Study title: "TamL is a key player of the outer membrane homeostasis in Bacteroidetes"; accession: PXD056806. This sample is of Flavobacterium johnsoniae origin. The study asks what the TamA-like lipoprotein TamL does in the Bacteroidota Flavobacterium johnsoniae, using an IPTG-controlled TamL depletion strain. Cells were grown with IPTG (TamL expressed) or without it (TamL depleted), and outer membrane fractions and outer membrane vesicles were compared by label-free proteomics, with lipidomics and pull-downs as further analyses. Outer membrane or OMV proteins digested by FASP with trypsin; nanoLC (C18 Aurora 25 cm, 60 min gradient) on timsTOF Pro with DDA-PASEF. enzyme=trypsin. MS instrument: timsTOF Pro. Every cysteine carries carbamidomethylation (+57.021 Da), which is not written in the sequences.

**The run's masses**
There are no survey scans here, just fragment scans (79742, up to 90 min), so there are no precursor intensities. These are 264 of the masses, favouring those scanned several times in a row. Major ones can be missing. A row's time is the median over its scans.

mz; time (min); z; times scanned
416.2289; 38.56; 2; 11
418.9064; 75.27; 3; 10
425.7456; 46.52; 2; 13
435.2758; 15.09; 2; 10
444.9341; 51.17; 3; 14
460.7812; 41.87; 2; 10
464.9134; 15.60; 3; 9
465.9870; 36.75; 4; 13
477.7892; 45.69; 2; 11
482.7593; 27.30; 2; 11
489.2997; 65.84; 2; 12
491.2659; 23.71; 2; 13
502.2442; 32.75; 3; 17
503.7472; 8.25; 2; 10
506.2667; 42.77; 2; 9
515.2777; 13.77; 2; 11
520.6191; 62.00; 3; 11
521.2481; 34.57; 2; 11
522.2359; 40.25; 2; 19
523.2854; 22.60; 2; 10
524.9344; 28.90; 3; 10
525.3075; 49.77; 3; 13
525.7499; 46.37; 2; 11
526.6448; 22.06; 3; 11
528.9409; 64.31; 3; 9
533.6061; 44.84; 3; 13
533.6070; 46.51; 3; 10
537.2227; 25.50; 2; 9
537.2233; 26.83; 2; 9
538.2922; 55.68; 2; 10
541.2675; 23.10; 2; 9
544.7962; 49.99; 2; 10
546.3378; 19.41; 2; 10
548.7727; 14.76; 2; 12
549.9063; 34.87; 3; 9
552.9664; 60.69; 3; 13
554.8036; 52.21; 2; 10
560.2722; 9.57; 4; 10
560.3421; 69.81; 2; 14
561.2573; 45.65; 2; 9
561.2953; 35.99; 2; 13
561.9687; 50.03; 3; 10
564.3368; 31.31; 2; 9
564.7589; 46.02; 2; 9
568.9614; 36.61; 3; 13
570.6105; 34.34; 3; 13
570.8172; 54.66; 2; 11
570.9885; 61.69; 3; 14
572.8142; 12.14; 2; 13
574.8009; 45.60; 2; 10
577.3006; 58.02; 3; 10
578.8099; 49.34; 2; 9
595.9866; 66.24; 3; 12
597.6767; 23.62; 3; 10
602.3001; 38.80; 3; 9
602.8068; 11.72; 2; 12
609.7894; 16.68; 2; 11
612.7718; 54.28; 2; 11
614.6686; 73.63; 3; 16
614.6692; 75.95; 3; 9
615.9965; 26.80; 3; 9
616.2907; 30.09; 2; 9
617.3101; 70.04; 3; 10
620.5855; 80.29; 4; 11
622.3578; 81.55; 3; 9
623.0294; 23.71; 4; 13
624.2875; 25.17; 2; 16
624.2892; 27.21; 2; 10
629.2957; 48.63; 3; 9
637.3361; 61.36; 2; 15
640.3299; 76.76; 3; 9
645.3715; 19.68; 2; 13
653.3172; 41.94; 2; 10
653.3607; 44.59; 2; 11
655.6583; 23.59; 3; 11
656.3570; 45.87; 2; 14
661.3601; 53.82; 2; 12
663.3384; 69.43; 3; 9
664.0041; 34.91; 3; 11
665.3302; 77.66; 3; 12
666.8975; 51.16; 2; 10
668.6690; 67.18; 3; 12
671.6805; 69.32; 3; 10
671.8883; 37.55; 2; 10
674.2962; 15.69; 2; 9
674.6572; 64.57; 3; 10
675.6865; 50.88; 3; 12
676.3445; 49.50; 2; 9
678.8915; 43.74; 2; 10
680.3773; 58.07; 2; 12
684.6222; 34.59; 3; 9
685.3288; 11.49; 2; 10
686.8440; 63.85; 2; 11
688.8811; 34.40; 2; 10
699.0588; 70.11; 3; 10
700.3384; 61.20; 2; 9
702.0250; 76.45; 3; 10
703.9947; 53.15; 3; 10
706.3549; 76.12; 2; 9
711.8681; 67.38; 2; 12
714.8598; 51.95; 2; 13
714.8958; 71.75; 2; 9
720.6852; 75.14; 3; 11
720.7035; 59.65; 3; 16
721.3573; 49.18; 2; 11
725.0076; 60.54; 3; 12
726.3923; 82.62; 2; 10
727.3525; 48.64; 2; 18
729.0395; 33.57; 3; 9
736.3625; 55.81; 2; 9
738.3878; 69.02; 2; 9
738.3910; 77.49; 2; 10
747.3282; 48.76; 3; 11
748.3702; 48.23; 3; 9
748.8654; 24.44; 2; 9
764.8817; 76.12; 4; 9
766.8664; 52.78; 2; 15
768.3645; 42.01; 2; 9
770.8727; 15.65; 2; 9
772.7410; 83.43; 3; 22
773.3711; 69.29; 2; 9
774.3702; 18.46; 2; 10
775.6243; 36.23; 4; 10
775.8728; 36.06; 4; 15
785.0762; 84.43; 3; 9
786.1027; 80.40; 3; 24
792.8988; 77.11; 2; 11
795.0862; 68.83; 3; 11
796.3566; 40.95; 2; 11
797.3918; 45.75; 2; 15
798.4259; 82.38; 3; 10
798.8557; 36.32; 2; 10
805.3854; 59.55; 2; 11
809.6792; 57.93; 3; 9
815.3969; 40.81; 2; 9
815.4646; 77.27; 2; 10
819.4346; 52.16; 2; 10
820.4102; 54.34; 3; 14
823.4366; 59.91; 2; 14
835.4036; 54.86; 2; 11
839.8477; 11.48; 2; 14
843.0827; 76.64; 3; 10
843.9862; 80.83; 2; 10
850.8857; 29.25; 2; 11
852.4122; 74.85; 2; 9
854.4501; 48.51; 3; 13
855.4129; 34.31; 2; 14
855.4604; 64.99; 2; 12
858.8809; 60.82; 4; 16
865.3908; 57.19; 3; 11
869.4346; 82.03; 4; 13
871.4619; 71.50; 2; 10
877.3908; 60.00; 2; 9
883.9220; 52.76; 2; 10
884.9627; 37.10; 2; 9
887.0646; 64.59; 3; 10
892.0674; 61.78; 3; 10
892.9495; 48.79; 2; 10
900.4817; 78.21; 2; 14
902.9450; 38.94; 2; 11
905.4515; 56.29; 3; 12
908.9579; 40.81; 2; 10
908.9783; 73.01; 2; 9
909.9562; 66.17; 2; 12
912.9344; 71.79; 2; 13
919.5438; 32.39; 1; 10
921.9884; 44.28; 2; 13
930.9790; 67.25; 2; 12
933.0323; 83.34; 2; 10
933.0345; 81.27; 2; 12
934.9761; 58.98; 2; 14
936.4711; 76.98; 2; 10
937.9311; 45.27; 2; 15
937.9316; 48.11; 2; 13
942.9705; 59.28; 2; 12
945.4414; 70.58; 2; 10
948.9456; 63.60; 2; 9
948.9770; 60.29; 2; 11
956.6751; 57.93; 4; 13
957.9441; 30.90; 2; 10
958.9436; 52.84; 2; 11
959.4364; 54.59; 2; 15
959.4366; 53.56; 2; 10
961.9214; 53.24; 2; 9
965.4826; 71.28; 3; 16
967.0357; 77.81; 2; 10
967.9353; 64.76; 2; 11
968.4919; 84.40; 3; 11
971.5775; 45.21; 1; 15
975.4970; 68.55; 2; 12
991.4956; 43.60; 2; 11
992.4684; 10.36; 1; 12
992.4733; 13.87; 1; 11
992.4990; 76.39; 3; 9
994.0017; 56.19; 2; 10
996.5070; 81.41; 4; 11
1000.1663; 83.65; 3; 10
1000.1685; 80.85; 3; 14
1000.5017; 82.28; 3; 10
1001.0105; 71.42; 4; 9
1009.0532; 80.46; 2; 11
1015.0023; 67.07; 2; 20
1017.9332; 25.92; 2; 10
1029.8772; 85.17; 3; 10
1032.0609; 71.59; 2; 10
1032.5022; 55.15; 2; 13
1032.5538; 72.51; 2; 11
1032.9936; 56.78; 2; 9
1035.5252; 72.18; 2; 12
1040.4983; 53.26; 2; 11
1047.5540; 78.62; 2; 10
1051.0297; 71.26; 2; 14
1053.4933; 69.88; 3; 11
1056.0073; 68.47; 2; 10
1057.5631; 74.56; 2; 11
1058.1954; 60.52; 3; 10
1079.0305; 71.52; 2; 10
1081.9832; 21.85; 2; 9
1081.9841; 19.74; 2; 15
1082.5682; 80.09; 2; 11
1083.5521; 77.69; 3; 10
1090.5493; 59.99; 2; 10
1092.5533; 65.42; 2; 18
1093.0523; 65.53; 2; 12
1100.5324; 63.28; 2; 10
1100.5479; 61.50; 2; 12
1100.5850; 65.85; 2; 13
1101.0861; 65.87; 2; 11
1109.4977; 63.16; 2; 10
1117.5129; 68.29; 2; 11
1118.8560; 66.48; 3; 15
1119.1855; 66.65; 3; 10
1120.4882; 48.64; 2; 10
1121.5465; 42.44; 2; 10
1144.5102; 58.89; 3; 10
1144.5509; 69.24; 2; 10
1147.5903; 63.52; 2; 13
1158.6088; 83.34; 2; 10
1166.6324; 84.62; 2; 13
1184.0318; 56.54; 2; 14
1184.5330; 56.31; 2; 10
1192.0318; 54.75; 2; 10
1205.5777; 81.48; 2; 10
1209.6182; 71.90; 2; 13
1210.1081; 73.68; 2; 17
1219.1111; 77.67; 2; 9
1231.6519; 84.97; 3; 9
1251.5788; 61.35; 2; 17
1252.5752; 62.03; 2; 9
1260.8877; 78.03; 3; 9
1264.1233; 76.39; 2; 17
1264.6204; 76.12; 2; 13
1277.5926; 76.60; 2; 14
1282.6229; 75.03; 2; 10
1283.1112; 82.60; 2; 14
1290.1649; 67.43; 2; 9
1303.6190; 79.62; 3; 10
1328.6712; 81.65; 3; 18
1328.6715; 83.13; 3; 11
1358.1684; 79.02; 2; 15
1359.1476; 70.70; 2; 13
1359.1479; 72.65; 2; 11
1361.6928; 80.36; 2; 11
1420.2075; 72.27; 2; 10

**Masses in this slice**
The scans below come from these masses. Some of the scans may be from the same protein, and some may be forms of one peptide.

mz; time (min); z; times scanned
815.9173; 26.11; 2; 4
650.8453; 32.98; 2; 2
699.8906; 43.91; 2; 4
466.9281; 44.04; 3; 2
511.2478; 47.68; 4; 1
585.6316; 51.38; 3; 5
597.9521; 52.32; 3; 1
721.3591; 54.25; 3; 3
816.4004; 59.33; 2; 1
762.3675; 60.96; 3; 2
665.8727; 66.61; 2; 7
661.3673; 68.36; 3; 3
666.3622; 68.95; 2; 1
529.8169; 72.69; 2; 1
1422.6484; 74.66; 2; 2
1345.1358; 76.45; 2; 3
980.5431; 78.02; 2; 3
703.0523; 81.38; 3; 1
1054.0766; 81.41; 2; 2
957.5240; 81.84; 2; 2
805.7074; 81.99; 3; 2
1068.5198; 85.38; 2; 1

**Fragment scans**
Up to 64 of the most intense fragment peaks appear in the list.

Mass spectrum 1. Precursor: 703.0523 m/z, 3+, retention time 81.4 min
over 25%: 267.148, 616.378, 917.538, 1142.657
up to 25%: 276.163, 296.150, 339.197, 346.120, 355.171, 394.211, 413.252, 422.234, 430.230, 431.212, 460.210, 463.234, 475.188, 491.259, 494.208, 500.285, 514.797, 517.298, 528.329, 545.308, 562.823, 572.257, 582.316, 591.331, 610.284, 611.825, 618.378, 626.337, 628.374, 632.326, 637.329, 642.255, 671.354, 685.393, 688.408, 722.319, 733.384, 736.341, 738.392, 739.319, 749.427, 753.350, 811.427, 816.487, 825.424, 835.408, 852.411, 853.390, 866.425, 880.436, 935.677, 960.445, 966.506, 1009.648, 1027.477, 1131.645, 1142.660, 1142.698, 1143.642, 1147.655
Match: FFVSEEILPQTLSVLQTR - 99%
From: Glycine dehydrogenase (decarboxylating) (gcvP, A5FMT0)
What each peak is: [(267.148, "a2"), (276.163, "y2"), (346.120, "SEE internal"), (394.211, "b3"), (430.230, "QTLS internal"), (463.234, "b4-18"), (500.285, "y4-17"), (514.797, "y9-17^2"), (562.823, "y10-18^2"), (610.284, "b5"), (616.378, "y5"), (628.374, "y11^2"), (685.393, "y6-18"), (739.319, "b6"), (749.427, "y13^2"), (816.487, "y7"), (852.411, "b7"), (917.538, "y8"), (1142.657, "y10")]

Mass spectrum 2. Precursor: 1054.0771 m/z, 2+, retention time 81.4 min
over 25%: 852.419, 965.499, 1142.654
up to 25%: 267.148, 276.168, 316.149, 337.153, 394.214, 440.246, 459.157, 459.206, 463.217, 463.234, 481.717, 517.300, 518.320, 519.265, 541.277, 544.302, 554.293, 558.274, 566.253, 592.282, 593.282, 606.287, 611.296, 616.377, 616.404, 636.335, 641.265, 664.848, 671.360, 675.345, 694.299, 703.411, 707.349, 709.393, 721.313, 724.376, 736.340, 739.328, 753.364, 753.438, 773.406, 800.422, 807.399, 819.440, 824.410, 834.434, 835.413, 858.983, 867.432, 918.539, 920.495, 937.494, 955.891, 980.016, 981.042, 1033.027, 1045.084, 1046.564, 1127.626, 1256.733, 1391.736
Same neutral mass as scan 1, in a different charge state and at about the same time. The peaks in common include scan 1's b3, b6, b7, y2, y5 and y10.
Match: FFVSEEILPQTLSVLQTR - 90%
From: Glycine dehydrogenase (decarboxylating) (gcvP, A5FMT0)
What each peak is: [(267.148, "a2"), (276.168, "y2"), (316.149, "VSE internal"), (394.214, "b3"), (459.206, "SEEI internal"), (463.217, "FVSE internal"), (463.234, "b4-18"), (592.282, "b5-18"), (616.377, "y5"), (703.411, "y6"), (721.313, "b6-18"), (739.328, "b6"), (852.419, "b7"), (965.499, "b8"), (1045.084, "precursor-18^2"), (1142.654, "y10")]

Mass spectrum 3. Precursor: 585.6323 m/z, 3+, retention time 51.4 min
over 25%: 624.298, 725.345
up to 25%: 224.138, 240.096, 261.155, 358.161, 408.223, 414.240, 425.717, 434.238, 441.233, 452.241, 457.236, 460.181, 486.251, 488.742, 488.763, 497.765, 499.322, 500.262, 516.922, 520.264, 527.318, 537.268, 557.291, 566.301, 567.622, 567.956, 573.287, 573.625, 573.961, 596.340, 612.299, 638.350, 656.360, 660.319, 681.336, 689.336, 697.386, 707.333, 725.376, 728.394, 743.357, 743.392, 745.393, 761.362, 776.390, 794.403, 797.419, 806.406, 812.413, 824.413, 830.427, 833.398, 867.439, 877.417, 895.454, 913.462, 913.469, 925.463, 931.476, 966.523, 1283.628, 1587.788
Match: GIKDIESSTVTSEFGGK - 99%
From: GTP cyclohydrolase 1 (folE, A5FHM7)
What each peak is: [(261.155, "y3"), (358.161, "DIE internal"), (408.223, "y4"), (414.240, "b4"), (457.236, "b9-18^2"), (499.322, "a5"), (527.318, "b5"), (537.268, "y5"), (557.291, "b11-18^2"), (566.301, "b11^2"), (624.298, "y6"), (638.350, "b6-18"), (656.360, "b6"), (707.333, "y7-18"), (725.345, "y7"), (725.376, "b7-18"), (743.392, "b7"), (776.390, "b15^2"), (806.406, "y8-18"), (812.413, "b8-18"), (824.413, "y8"), (830.427, "b8"), (913.462, "b9-18"), (925.463, "y9"), (931.476, "b9")]

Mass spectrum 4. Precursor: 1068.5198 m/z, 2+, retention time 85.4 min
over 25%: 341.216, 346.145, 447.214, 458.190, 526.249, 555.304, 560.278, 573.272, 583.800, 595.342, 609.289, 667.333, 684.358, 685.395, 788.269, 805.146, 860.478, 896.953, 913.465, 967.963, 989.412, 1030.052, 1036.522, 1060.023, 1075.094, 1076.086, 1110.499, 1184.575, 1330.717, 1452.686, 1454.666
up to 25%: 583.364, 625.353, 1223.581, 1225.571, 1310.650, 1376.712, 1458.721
Match: DVENILQTLGM(ox)DLTDDSIK - 90%
From: GTP cyclohydrolase 1 (folE, A5FHM7)
What each peak is: [(458.190, "b4"), (667.333, "b6-17"), (684.358, "b6"), (896.953, "y16^2"), (913.465, "b8"), (1036.522, "precursor-64^2"), (1060.023, "precursor-17^2"), (1110.499, "y10"), (1223.581, "y11"), (1452.686, "y13"), (1458.721, "b13")]

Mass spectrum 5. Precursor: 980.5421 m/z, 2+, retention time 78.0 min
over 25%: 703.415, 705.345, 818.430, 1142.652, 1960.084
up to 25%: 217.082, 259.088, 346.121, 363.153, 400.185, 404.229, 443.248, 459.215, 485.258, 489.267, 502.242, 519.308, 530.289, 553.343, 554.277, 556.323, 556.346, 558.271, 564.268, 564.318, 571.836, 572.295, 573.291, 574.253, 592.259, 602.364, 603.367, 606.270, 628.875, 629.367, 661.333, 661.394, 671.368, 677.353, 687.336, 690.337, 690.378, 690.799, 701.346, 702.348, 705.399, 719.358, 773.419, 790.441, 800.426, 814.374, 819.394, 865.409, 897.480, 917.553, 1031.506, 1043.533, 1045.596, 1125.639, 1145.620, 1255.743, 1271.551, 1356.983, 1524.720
Against scan 1, the neutral mass is about 147.07 Da lighter. The peaks in common include that scan's y8 and y10. Shifted by that mass: that scan's b6 to 592.259 (b5 here), b7 to 705.345 (b6 here).
Match: FVSEEILPQTLSVLQTR - 90%
From: Glycine dehydrogenase (decarboxylating) (gcvP, A5FMT0)
What each peak is: [(217.082, "SE internal"), (404.229, "y3"), (485.258, "EEIL internal"), (564.268, "a5"), (571.836, "y10^2"), (574.253, "b5-18"), (592.259, "b5"), (677.353, "a6"), (687.336, "b6-18"), (703.415, "y6"), (705.345, "b6"), (790.441, "a7"), (800.426, "b7-18"), (818.430, "b7"), (897.480, "b8-18"), (917.553, "y8"), (1043.533, "b9"), (1045.596, "y9"), (1125.639, "y10-17"), (1142.652, "y10"), (1255.743, "y11"), (1960.084, "precursor")]

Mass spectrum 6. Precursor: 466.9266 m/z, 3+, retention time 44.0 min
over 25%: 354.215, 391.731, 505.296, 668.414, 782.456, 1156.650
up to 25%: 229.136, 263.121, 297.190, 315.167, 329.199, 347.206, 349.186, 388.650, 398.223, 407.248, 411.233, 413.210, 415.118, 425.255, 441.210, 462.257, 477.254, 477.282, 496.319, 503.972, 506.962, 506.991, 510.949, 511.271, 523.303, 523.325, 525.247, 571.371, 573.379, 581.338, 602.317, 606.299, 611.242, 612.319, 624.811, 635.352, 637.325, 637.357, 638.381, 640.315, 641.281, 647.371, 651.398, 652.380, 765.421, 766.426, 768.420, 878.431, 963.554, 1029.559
Match: EIFGGLNPAKQPK - 90%
From: GTP cyclohydrolase 1 (folE, A5FHM7)
What each peak is: [(354.215, "y3-18"), (391.731, "y7^2"), (425.255, "PAKQ internal"), (505.296, "y10^2"), (668.414, "y6"), (782.456, "y7"), (1156.650, "y11")]

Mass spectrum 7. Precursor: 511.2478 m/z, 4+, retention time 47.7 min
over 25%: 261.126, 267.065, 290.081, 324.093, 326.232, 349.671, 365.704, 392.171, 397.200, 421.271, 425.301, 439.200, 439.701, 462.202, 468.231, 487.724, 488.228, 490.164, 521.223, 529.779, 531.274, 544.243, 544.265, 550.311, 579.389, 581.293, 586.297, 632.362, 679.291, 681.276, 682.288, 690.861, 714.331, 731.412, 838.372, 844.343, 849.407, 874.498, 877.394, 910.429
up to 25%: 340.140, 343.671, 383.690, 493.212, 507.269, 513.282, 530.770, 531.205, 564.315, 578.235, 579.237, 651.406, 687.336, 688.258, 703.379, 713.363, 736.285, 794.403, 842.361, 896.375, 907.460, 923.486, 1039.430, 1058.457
Match: SRFEGHYPILYTGECGR - 99%
From: Glycine dehydrogenase (decarboxylating) (gcvP, A5FMT0)
What each peak is: [(340.140, "y6^2"), (392.171, "y3"), (439.200, "b7^2"), (487.724, "b8^2"), (521.223, "y4"), (544.265, "b9^2"), (578.235, "y5"), (679.291, "y6"), (714.331, "b6"), (842.361, "y7"), (877.394, "b7")]

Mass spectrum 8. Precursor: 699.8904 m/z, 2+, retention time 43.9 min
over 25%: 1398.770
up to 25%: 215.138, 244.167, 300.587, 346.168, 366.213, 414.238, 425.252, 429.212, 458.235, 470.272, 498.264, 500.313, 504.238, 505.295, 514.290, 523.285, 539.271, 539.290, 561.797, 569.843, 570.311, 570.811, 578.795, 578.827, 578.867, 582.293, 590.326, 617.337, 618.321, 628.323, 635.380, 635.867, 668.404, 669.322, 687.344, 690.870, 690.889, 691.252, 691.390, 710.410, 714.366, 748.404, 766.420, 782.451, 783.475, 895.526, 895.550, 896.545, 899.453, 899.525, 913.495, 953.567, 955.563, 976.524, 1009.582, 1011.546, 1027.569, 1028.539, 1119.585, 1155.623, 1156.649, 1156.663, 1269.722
The same neutral mass as scan 6, in a different charge state and at about the same time. The peaks in common include scan 6's y6, y7, y10^2 and y11.
Match: EIFGGLNPAKQPK - 99%
From: GTP cyclohydrolase 1 (folE, A5FHM7)
What each peak is: [(215.138, "a2"), (244.167, "y2"), (425.252, "PAKQ internal"), (429.212, "b4-18"), (500.313, "y4"), (504.238, "b5"), (505.295, "y10^2"), (514.290, "b10^2"), (570.311, "y11-17^2"), (578.827, "y11^2"), (617.337, "b6"), (618.321, "b12-17^2"), (635.380, "y12^2"), (668.404, "y6"), (690.889, "precursor-18^2"), (691.390, "precursor-17^2"), (782.451, "y7"), (895.526, "y8"), (899.453, "b9"), (1009.582, "y10"), (1027.569, "b10"), (1155.623, "b11"), (1156.649, "y11"), (1269.722, "y12"), (1398.770, "precursor")]

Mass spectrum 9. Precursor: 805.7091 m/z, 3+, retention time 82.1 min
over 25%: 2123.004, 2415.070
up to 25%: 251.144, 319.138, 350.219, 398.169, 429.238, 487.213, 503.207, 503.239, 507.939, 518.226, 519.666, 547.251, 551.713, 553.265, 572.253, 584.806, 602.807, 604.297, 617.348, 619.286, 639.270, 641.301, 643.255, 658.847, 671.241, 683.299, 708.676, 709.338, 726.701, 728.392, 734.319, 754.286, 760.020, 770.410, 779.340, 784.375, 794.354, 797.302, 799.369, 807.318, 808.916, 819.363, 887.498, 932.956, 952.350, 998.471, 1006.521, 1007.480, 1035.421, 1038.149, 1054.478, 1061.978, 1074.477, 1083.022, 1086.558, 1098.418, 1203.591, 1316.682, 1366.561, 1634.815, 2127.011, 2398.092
Match: unassigned
Seems to contain ions of: M(ox)GSPEDFGNFITAVIHEGSFDK/3 at m/z 805.37, with y5 553.265, y7 819.363, b10 1098.418, y12 1316.682, y15 1634.815, y19 2123.004

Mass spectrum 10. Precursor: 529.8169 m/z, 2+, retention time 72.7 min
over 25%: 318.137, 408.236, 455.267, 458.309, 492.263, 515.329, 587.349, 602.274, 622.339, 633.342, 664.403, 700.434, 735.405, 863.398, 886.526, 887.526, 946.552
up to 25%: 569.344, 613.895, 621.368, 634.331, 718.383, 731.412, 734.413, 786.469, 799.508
Match: ATSVLELLGR - 99%
From: ATP-binding protein (Fjoh_3535, A5FE16)
What each peak is: [(458.309, "y4"), (569.344, "y5-18"), (587.349, "y5"), (700.434, "y6"), (799.508, "y7"), (886.526, "y8")]

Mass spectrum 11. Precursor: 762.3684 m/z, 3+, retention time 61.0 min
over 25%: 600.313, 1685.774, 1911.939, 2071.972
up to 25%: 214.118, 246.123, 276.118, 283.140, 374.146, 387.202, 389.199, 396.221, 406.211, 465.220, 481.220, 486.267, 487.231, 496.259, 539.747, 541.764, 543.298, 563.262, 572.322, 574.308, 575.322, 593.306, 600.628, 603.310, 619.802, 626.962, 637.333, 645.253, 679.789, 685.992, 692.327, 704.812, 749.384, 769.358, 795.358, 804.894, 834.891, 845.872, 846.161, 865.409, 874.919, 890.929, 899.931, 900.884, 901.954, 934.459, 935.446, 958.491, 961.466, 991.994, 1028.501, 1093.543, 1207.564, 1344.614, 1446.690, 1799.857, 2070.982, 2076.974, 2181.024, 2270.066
Match: NVCLIPSSAHGTNPASAAMAGMK - 90%
From: Glycine dehydrogenase (decarboxylating) (gcvP, A5FMT0)
What each peak is: [(214.118, "b2"), (283.140, "NPA internal"), (374.146, "b3"), (406.211, "y4"), (487.231, "b4"), (572.322, "a5"), (600.313, "b5"), (874.919, "b18^2"), (890.929, "y19-18^2"), (899.931, "y19^2"), (1685.774, "y18"), (1911.939, "y20"), (2071.972, "y21")]

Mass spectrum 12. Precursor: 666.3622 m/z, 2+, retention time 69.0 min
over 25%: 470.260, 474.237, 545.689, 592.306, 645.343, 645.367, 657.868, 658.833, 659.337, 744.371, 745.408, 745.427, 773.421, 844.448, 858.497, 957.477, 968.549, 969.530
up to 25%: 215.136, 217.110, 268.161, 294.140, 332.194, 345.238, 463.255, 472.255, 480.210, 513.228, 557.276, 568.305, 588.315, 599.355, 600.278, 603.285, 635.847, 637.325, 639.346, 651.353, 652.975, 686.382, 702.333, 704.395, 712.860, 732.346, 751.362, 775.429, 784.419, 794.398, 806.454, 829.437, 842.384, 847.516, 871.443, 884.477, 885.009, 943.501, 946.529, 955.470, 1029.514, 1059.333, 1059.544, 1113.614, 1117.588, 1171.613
Match: LTMQIVQELQ(deam)K - 45%; or LTMQIVQ(deam)ELQK - 25%; or something unlisted - 30%
The site of the modification is ambiguous.
From: GTP cyclohydrolase 1 (folE, A5FHM7), if the peptide is right
What each peak is for the leading candidate: [(215.136, "b2"), (470.260, "IVQE internal"), (472.255, "MQIV internal"), (474.237, "b4"), (686.382, "b6"), (745.408, "y6"), (858.497, "y7"), (943.501, "b8"), (968.549, "y8-18"), (969.530, "y8-17"), (1117.588, "y9")]

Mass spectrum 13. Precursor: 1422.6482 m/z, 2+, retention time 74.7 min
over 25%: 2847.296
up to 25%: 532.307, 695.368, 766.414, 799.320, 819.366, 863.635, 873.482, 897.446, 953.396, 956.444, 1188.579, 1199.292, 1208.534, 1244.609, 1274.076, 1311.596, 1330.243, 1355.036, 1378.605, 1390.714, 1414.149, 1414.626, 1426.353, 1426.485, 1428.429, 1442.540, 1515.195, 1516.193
Match: no confident match
Seems to contain ions of: IADEYSGTDAGNLANYYAGMAYLNTGK/2 at m/z 1422.15, with y5 532.307, y6 695.368, y7 766.414, y8 897.446, y11 1188.579, b14 1378.605

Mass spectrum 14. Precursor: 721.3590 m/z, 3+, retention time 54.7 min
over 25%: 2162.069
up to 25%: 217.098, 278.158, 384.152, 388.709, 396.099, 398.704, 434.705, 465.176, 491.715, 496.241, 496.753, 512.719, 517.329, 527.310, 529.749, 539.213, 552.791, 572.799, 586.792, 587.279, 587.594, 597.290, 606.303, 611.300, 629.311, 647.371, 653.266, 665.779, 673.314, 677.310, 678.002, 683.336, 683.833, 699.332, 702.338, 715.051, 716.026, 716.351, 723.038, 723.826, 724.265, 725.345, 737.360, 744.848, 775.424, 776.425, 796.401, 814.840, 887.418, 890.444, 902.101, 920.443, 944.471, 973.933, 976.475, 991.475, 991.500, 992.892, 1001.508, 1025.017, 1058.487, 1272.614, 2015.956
Match: NPLREDAFDITDEEKIEK - 99%
From: GTP cyclohydrolase 1 (folE, A5FHM7)
What each peak is: [(398.704, "b7^2"), (496.241, "y8^2"), (517.329, "y4"), (529.749, "b9^2"), (552.791, "y9^2"), (683.833, "y11^2"), (725.345, "b6"), (775.424, "y6"), (796.401, "b7"), (887.418, "b15^2"), (890.444, "y7"), (991.500, "y8"), (1058.487, "b9"), (1272.614, "b11"), (2015.956, "b17"), (2162.069, "precursor")]

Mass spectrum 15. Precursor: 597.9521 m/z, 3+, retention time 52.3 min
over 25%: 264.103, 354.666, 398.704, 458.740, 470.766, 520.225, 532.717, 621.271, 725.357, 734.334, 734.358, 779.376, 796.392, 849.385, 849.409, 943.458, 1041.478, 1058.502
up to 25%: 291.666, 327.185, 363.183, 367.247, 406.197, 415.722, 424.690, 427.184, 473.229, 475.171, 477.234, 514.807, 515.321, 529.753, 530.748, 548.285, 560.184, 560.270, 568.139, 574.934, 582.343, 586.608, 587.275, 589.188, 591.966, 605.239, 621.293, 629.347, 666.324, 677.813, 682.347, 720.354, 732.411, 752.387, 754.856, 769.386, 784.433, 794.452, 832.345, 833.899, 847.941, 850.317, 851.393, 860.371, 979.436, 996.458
Compared with scan 14, the neutral mass is about 370.22 Da lighter. Shared peaks include scan 14's b6, b7, b7^2, b9 and b9^2. Shifted by that mass: that scan's y7 to 520.225 (y4 here), y8 to 621.271 (y5 here).
Match: NPLREDAFDITDEEK - 99%
From: GTP cyclohydrolase 1 (folE, A5FHM7)
What each peak is: [(354.666, "b6-17^2"), (363.183, "b6^2"), (367.247, "PLR internal"), (398.704, "b7^2"), (475.171, "TDEE internal"), (477.234, "FDIT internal"), (520.225, "y4"), (529.753, "b9^2"), (621.271, "y5"), (725.357, "b6"), (734.334, "y12^2"), (734.358, "y6"), (779.376, "b7-17"), (796.392, "b7"), (832.345, "y7-17"), (849.385, "y7"), (943.458, "b8"), (979.436, "y8-17"), (996.458, "y8"), (1041.478, "b9-17"), (1058.502, "b9")]

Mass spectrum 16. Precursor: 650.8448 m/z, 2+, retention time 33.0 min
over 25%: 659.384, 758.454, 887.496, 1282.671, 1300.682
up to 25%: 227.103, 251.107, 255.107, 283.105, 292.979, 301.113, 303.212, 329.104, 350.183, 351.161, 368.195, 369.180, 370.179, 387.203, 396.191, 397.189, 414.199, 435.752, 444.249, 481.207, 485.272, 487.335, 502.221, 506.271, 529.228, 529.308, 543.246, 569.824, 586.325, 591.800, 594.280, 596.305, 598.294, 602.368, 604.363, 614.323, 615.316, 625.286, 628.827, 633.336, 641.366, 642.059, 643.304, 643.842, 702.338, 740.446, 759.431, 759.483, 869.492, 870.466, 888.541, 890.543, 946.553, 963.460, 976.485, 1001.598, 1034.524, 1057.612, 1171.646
Match: ENGIEVGDIAKR - 99%
From: Glycine dehydrogenase (decarboxylating) (gcvP, A5FMT0)
What each peak is: [(283.105, "b3-18"), (301.113, "b3"), (303.212, "y2"), (396.191, "b4-18"), (414.199, "b4"), (444.249, "y8^2"), (487.335, "y4"), (529.308, "y10^2"), (543.246, "b5"), (586.325, "y11^2"), (602.368, "y5"), (625.286, "b6-17"), (641.366, "y6-18"), (659.384, "y6"), (740.446, "y7-18"), (758.454, "y7"), (869.492, "y8-18"), (870.466, "y8-17"), (887.496, "y8"), (1057.612, "y10"), (1171.646, "y11"), (1300.682, "precursor")]

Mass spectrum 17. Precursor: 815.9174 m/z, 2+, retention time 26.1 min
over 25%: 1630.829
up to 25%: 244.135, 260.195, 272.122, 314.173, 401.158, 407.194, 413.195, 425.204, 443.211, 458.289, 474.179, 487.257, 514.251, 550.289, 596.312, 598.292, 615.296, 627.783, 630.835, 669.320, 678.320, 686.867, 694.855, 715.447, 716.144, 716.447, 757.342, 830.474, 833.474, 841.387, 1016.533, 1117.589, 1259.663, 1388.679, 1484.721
Match: EIEAATADDKNNVLK - 99%
From: Glycine dehydrogenase (decarboxylating) (gcvP, A5FMT0)
What each peak is: [(260.195, "y2"), (272.122, "EAA internal"), (314.173, "IEA internal"), (425.204, "b4-18"), (443.211, "b4"), (514.251, "b5"), (550.289, "y10-18^2"), (615.296, "b6"), (627.783, "b12-18^2"), (694.855, "y13^2"), (715.447, "y6"), (830.474, "y7"), (1016.533, "y9"), (1117.589, "y10"), (1259.663, "y12"), (1388.679, "y13"), (1484.721, "b14"), (1630.829, "precursor")]

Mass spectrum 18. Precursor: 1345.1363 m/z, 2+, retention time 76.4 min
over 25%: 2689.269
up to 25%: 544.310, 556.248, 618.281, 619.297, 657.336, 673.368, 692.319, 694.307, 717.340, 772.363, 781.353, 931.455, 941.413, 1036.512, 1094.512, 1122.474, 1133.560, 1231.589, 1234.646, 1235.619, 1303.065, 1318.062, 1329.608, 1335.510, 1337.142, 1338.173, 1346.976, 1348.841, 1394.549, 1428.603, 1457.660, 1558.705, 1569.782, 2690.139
Match: NIFENPGWYTAYTPYQAEIAQGR - 60%; or something unlisted - 40%
From: Glycine dehydrogenase (decarboxylating) (gcvP, A5FMT0), if the peptide is right
What each peak is: [(544.310, "y5"), (618.281, "b5"), (673.368, "y6"), (772.363, "b7"), (941.413, "b8-17"), (1036.512, "y18^2"), (1231.589, "y21^2"), (2689.269, "precursor")]

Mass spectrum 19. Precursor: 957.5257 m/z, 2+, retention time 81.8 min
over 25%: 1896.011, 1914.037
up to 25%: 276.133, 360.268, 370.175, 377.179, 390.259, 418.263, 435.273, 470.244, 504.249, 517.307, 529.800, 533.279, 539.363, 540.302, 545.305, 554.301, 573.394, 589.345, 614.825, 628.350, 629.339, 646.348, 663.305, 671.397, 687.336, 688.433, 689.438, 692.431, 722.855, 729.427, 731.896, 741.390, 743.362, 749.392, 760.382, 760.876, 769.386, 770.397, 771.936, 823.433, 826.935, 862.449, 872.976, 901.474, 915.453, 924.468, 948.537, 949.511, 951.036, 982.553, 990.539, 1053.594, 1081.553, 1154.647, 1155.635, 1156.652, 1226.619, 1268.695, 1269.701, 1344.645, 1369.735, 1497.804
Match: LGVFQTNTAFFDTILVK - 99%
From: Glycine dehydrogenase (decarboxylating) (gcvP, A5FMT0)
What each peak is: [(377.179, "FQT internal"), (545.305, "b5"), (573.394, "y5"), (628.350, "b6-18"), (629.339, "b6-17"), (646.348, "b6"), (671.397, "y6-17"), (688.433, "y6"), (743.362, "b7-17"), (749.392, "y13^2"), (915.453, "b9-17"), (982.553, "y8"), (1053.594, "y9"), (1154.647, "y10"), (1226.619, "b11"), (1268.695, "y11"), (1269.701, "y11 iso1"), (1369.735, "y12"), (1497.804, "y13"), (1914.037, "precursor")]

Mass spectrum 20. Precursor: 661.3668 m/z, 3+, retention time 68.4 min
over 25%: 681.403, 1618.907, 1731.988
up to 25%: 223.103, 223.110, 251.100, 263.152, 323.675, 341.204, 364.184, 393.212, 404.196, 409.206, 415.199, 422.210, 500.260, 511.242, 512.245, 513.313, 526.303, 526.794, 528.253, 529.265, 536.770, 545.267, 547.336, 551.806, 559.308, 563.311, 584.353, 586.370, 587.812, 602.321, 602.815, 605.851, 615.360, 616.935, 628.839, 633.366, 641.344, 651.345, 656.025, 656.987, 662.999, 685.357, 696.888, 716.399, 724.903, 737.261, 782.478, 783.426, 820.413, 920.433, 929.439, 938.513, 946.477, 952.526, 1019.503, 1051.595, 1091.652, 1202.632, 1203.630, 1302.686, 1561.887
Match: SYIGLGYHPTIVPAPIQR - 99%
From: Glycine dehydrogenase (decarboxylating) (gcvP, A5FMT0)
What each peak is: [(223.110, "a2"), (251.100, "b2"), (341.204, "y6^2"), (364.184, "b3"), (513.313, "y4"), (545.267, "b10^2"), (584.353, "y5"), (605.851, "y11-18^2"), (651.345, "b12^2"), (681.403, "y6"), (716.399, "y13-17^2"), (724.903, "y13^2"), (1091.652, "y10"), (1202.632, "b11"), (1203.630, "b11 iso1"), (1561.887, "y14"), (1618.907, "y15"), (1731.988, "y16")]

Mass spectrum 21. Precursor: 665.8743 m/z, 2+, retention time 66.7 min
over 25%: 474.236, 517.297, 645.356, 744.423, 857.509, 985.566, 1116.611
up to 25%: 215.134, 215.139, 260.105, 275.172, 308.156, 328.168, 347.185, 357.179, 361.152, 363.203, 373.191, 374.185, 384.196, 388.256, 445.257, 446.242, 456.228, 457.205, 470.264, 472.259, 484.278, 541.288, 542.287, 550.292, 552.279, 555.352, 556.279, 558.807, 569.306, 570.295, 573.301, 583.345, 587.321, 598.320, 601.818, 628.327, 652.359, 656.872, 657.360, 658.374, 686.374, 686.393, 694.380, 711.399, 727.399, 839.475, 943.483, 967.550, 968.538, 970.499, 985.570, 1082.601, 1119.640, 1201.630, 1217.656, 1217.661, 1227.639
Match: LTMQIVQELQK - 99%
From: GTP cyclohydrolase 1 (folE, A5FHM7)
What each peak is: [(215.139, "b2"), (260.105, "MQ internal"), (275.172, "y2"), (328.168, "b3-18"), (357.179, "VQE internal"), (361.152, "TMQ internal"), (373.191, "MQI internal"), (388.256, "y3"), (446.242, "a4"), (456.228, "b4-18"), (457.205, "b4-17"), (470.264, "IVQE internal"), (472.259, "MQIV internal"), (474.236, "b4"), (484.278, "y8-18^2"), (517.297, "y4"), (550.292, "y9-17^2"), (558.807, "y9^2"), (569.306, "b5-18"), (570.295, "b5-17"), (587.321, "b5"), (628.327, "y5-17"), (645.356, "y5"), (656.872, "precursor-18^2"), (657.360, "precursor-17^2"), (686.393, "b6"), (727.399, "y6-17"), (744.423, "y6"), (857.509, "y7"), (943.483, "b8"), (967.550, "y8-18"), (968.538, "y8-17"), (985.566, "y8"), (1116.611, "y9"), (1217.656, "y10")]

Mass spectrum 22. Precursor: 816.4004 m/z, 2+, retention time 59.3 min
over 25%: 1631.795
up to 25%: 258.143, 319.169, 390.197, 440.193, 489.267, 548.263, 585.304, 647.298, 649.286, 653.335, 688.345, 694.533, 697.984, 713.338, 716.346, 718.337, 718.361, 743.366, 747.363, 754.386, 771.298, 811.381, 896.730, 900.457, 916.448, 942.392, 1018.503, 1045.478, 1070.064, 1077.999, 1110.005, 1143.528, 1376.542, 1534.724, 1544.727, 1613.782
Match: PHGGGGPGVGPICVNEK - 90%
From: Glycine dehydrogenase (decarboxylating) (gcvP, A5FMT0)
What each peak is: [(258.143, "y2-18"), (390.197, "y3"), (489.267, "y4"), (585.304, "y11^2"), (649.286, "y5"), (688.345, "a9"), (716.346, "b9"), (916.448, "y8"), (1143.528, "b13"), (1534.724, "y16"), (1631.795, "precursor")]

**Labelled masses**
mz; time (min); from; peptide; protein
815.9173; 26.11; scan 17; EIEAATADDKNNVLK; gcvP
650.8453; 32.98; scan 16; ENGIEVGDIAKR; gcvP
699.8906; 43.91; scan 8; EIFGGLNPAKQPK; folE
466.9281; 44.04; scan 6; EIFGGLNPAKQPK; folE
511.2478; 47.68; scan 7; SRFEGHYPILYTGECGR; gcvP
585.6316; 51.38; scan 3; GIKDIESSTVTSEFGGK; folE
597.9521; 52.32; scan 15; NPLREDAFDITDEEK; folE
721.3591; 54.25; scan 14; NPLREDAFDITDEEKIEK; folE
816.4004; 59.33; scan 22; PHGGGGPGVGPICVNEK; gcvP
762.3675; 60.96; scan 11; NVCLIPSSAHGTNPASAAMAGMK; gcvP
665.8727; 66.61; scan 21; LTMQIVQELQK; folE
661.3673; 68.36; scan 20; SYIGLGYHPTIVPAPIQR; gcvP
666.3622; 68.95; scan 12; LTMQIVQELQ(deam)K (only a guess); folE, if the peptide is right
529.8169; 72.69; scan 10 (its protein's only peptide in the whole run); ATSVLELLGR; ATP-binding protein (A5FE16) (rests on one peptide)
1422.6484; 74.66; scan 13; not assigned; -
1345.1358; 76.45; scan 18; NIFENPGWYTAYTPYQAEIAQGR (uncertain); gcvP, if the peptide is right
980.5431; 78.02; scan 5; FVSEEILPQTLSVLQTR; gcvP
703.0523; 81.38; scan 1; FFVSEEILPQTLSVLQTR; gcvP
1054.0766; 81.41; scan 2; FFVSEEILPQTLSVLQTR; gcvP
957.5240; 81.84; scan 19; LGVFQTNTAFFDTILVK; gcvP
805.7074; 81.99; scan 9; not assigned; -
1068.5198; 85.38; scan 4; DVENILQTLGM(ox)DLTDDSIK; folE

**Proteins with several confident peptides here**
- Scans 1, 2, 5, 7, 11, 16, 17, 19, 20 and 22: 9 peptides of Glycine dehydrogenase (decarboxylating) (gcvP, A5FMT0). These scans cover residues 75-92, 169-186, 374-390, 588-610, 705-721, 785-801, 815-826 and 871-885 of its 949 residues. Scan 18 may belong here too.
- Scans 3, 4, 6, 8, 14, 15 and 21: 6 peptides of GTP cyclohydrolase 1 (folE, A5FHM7). These scans cover residues 22-39, 43-61, 74-86, 155-165 and 187-203 of its 223 residues. Scan 12 may belong here too.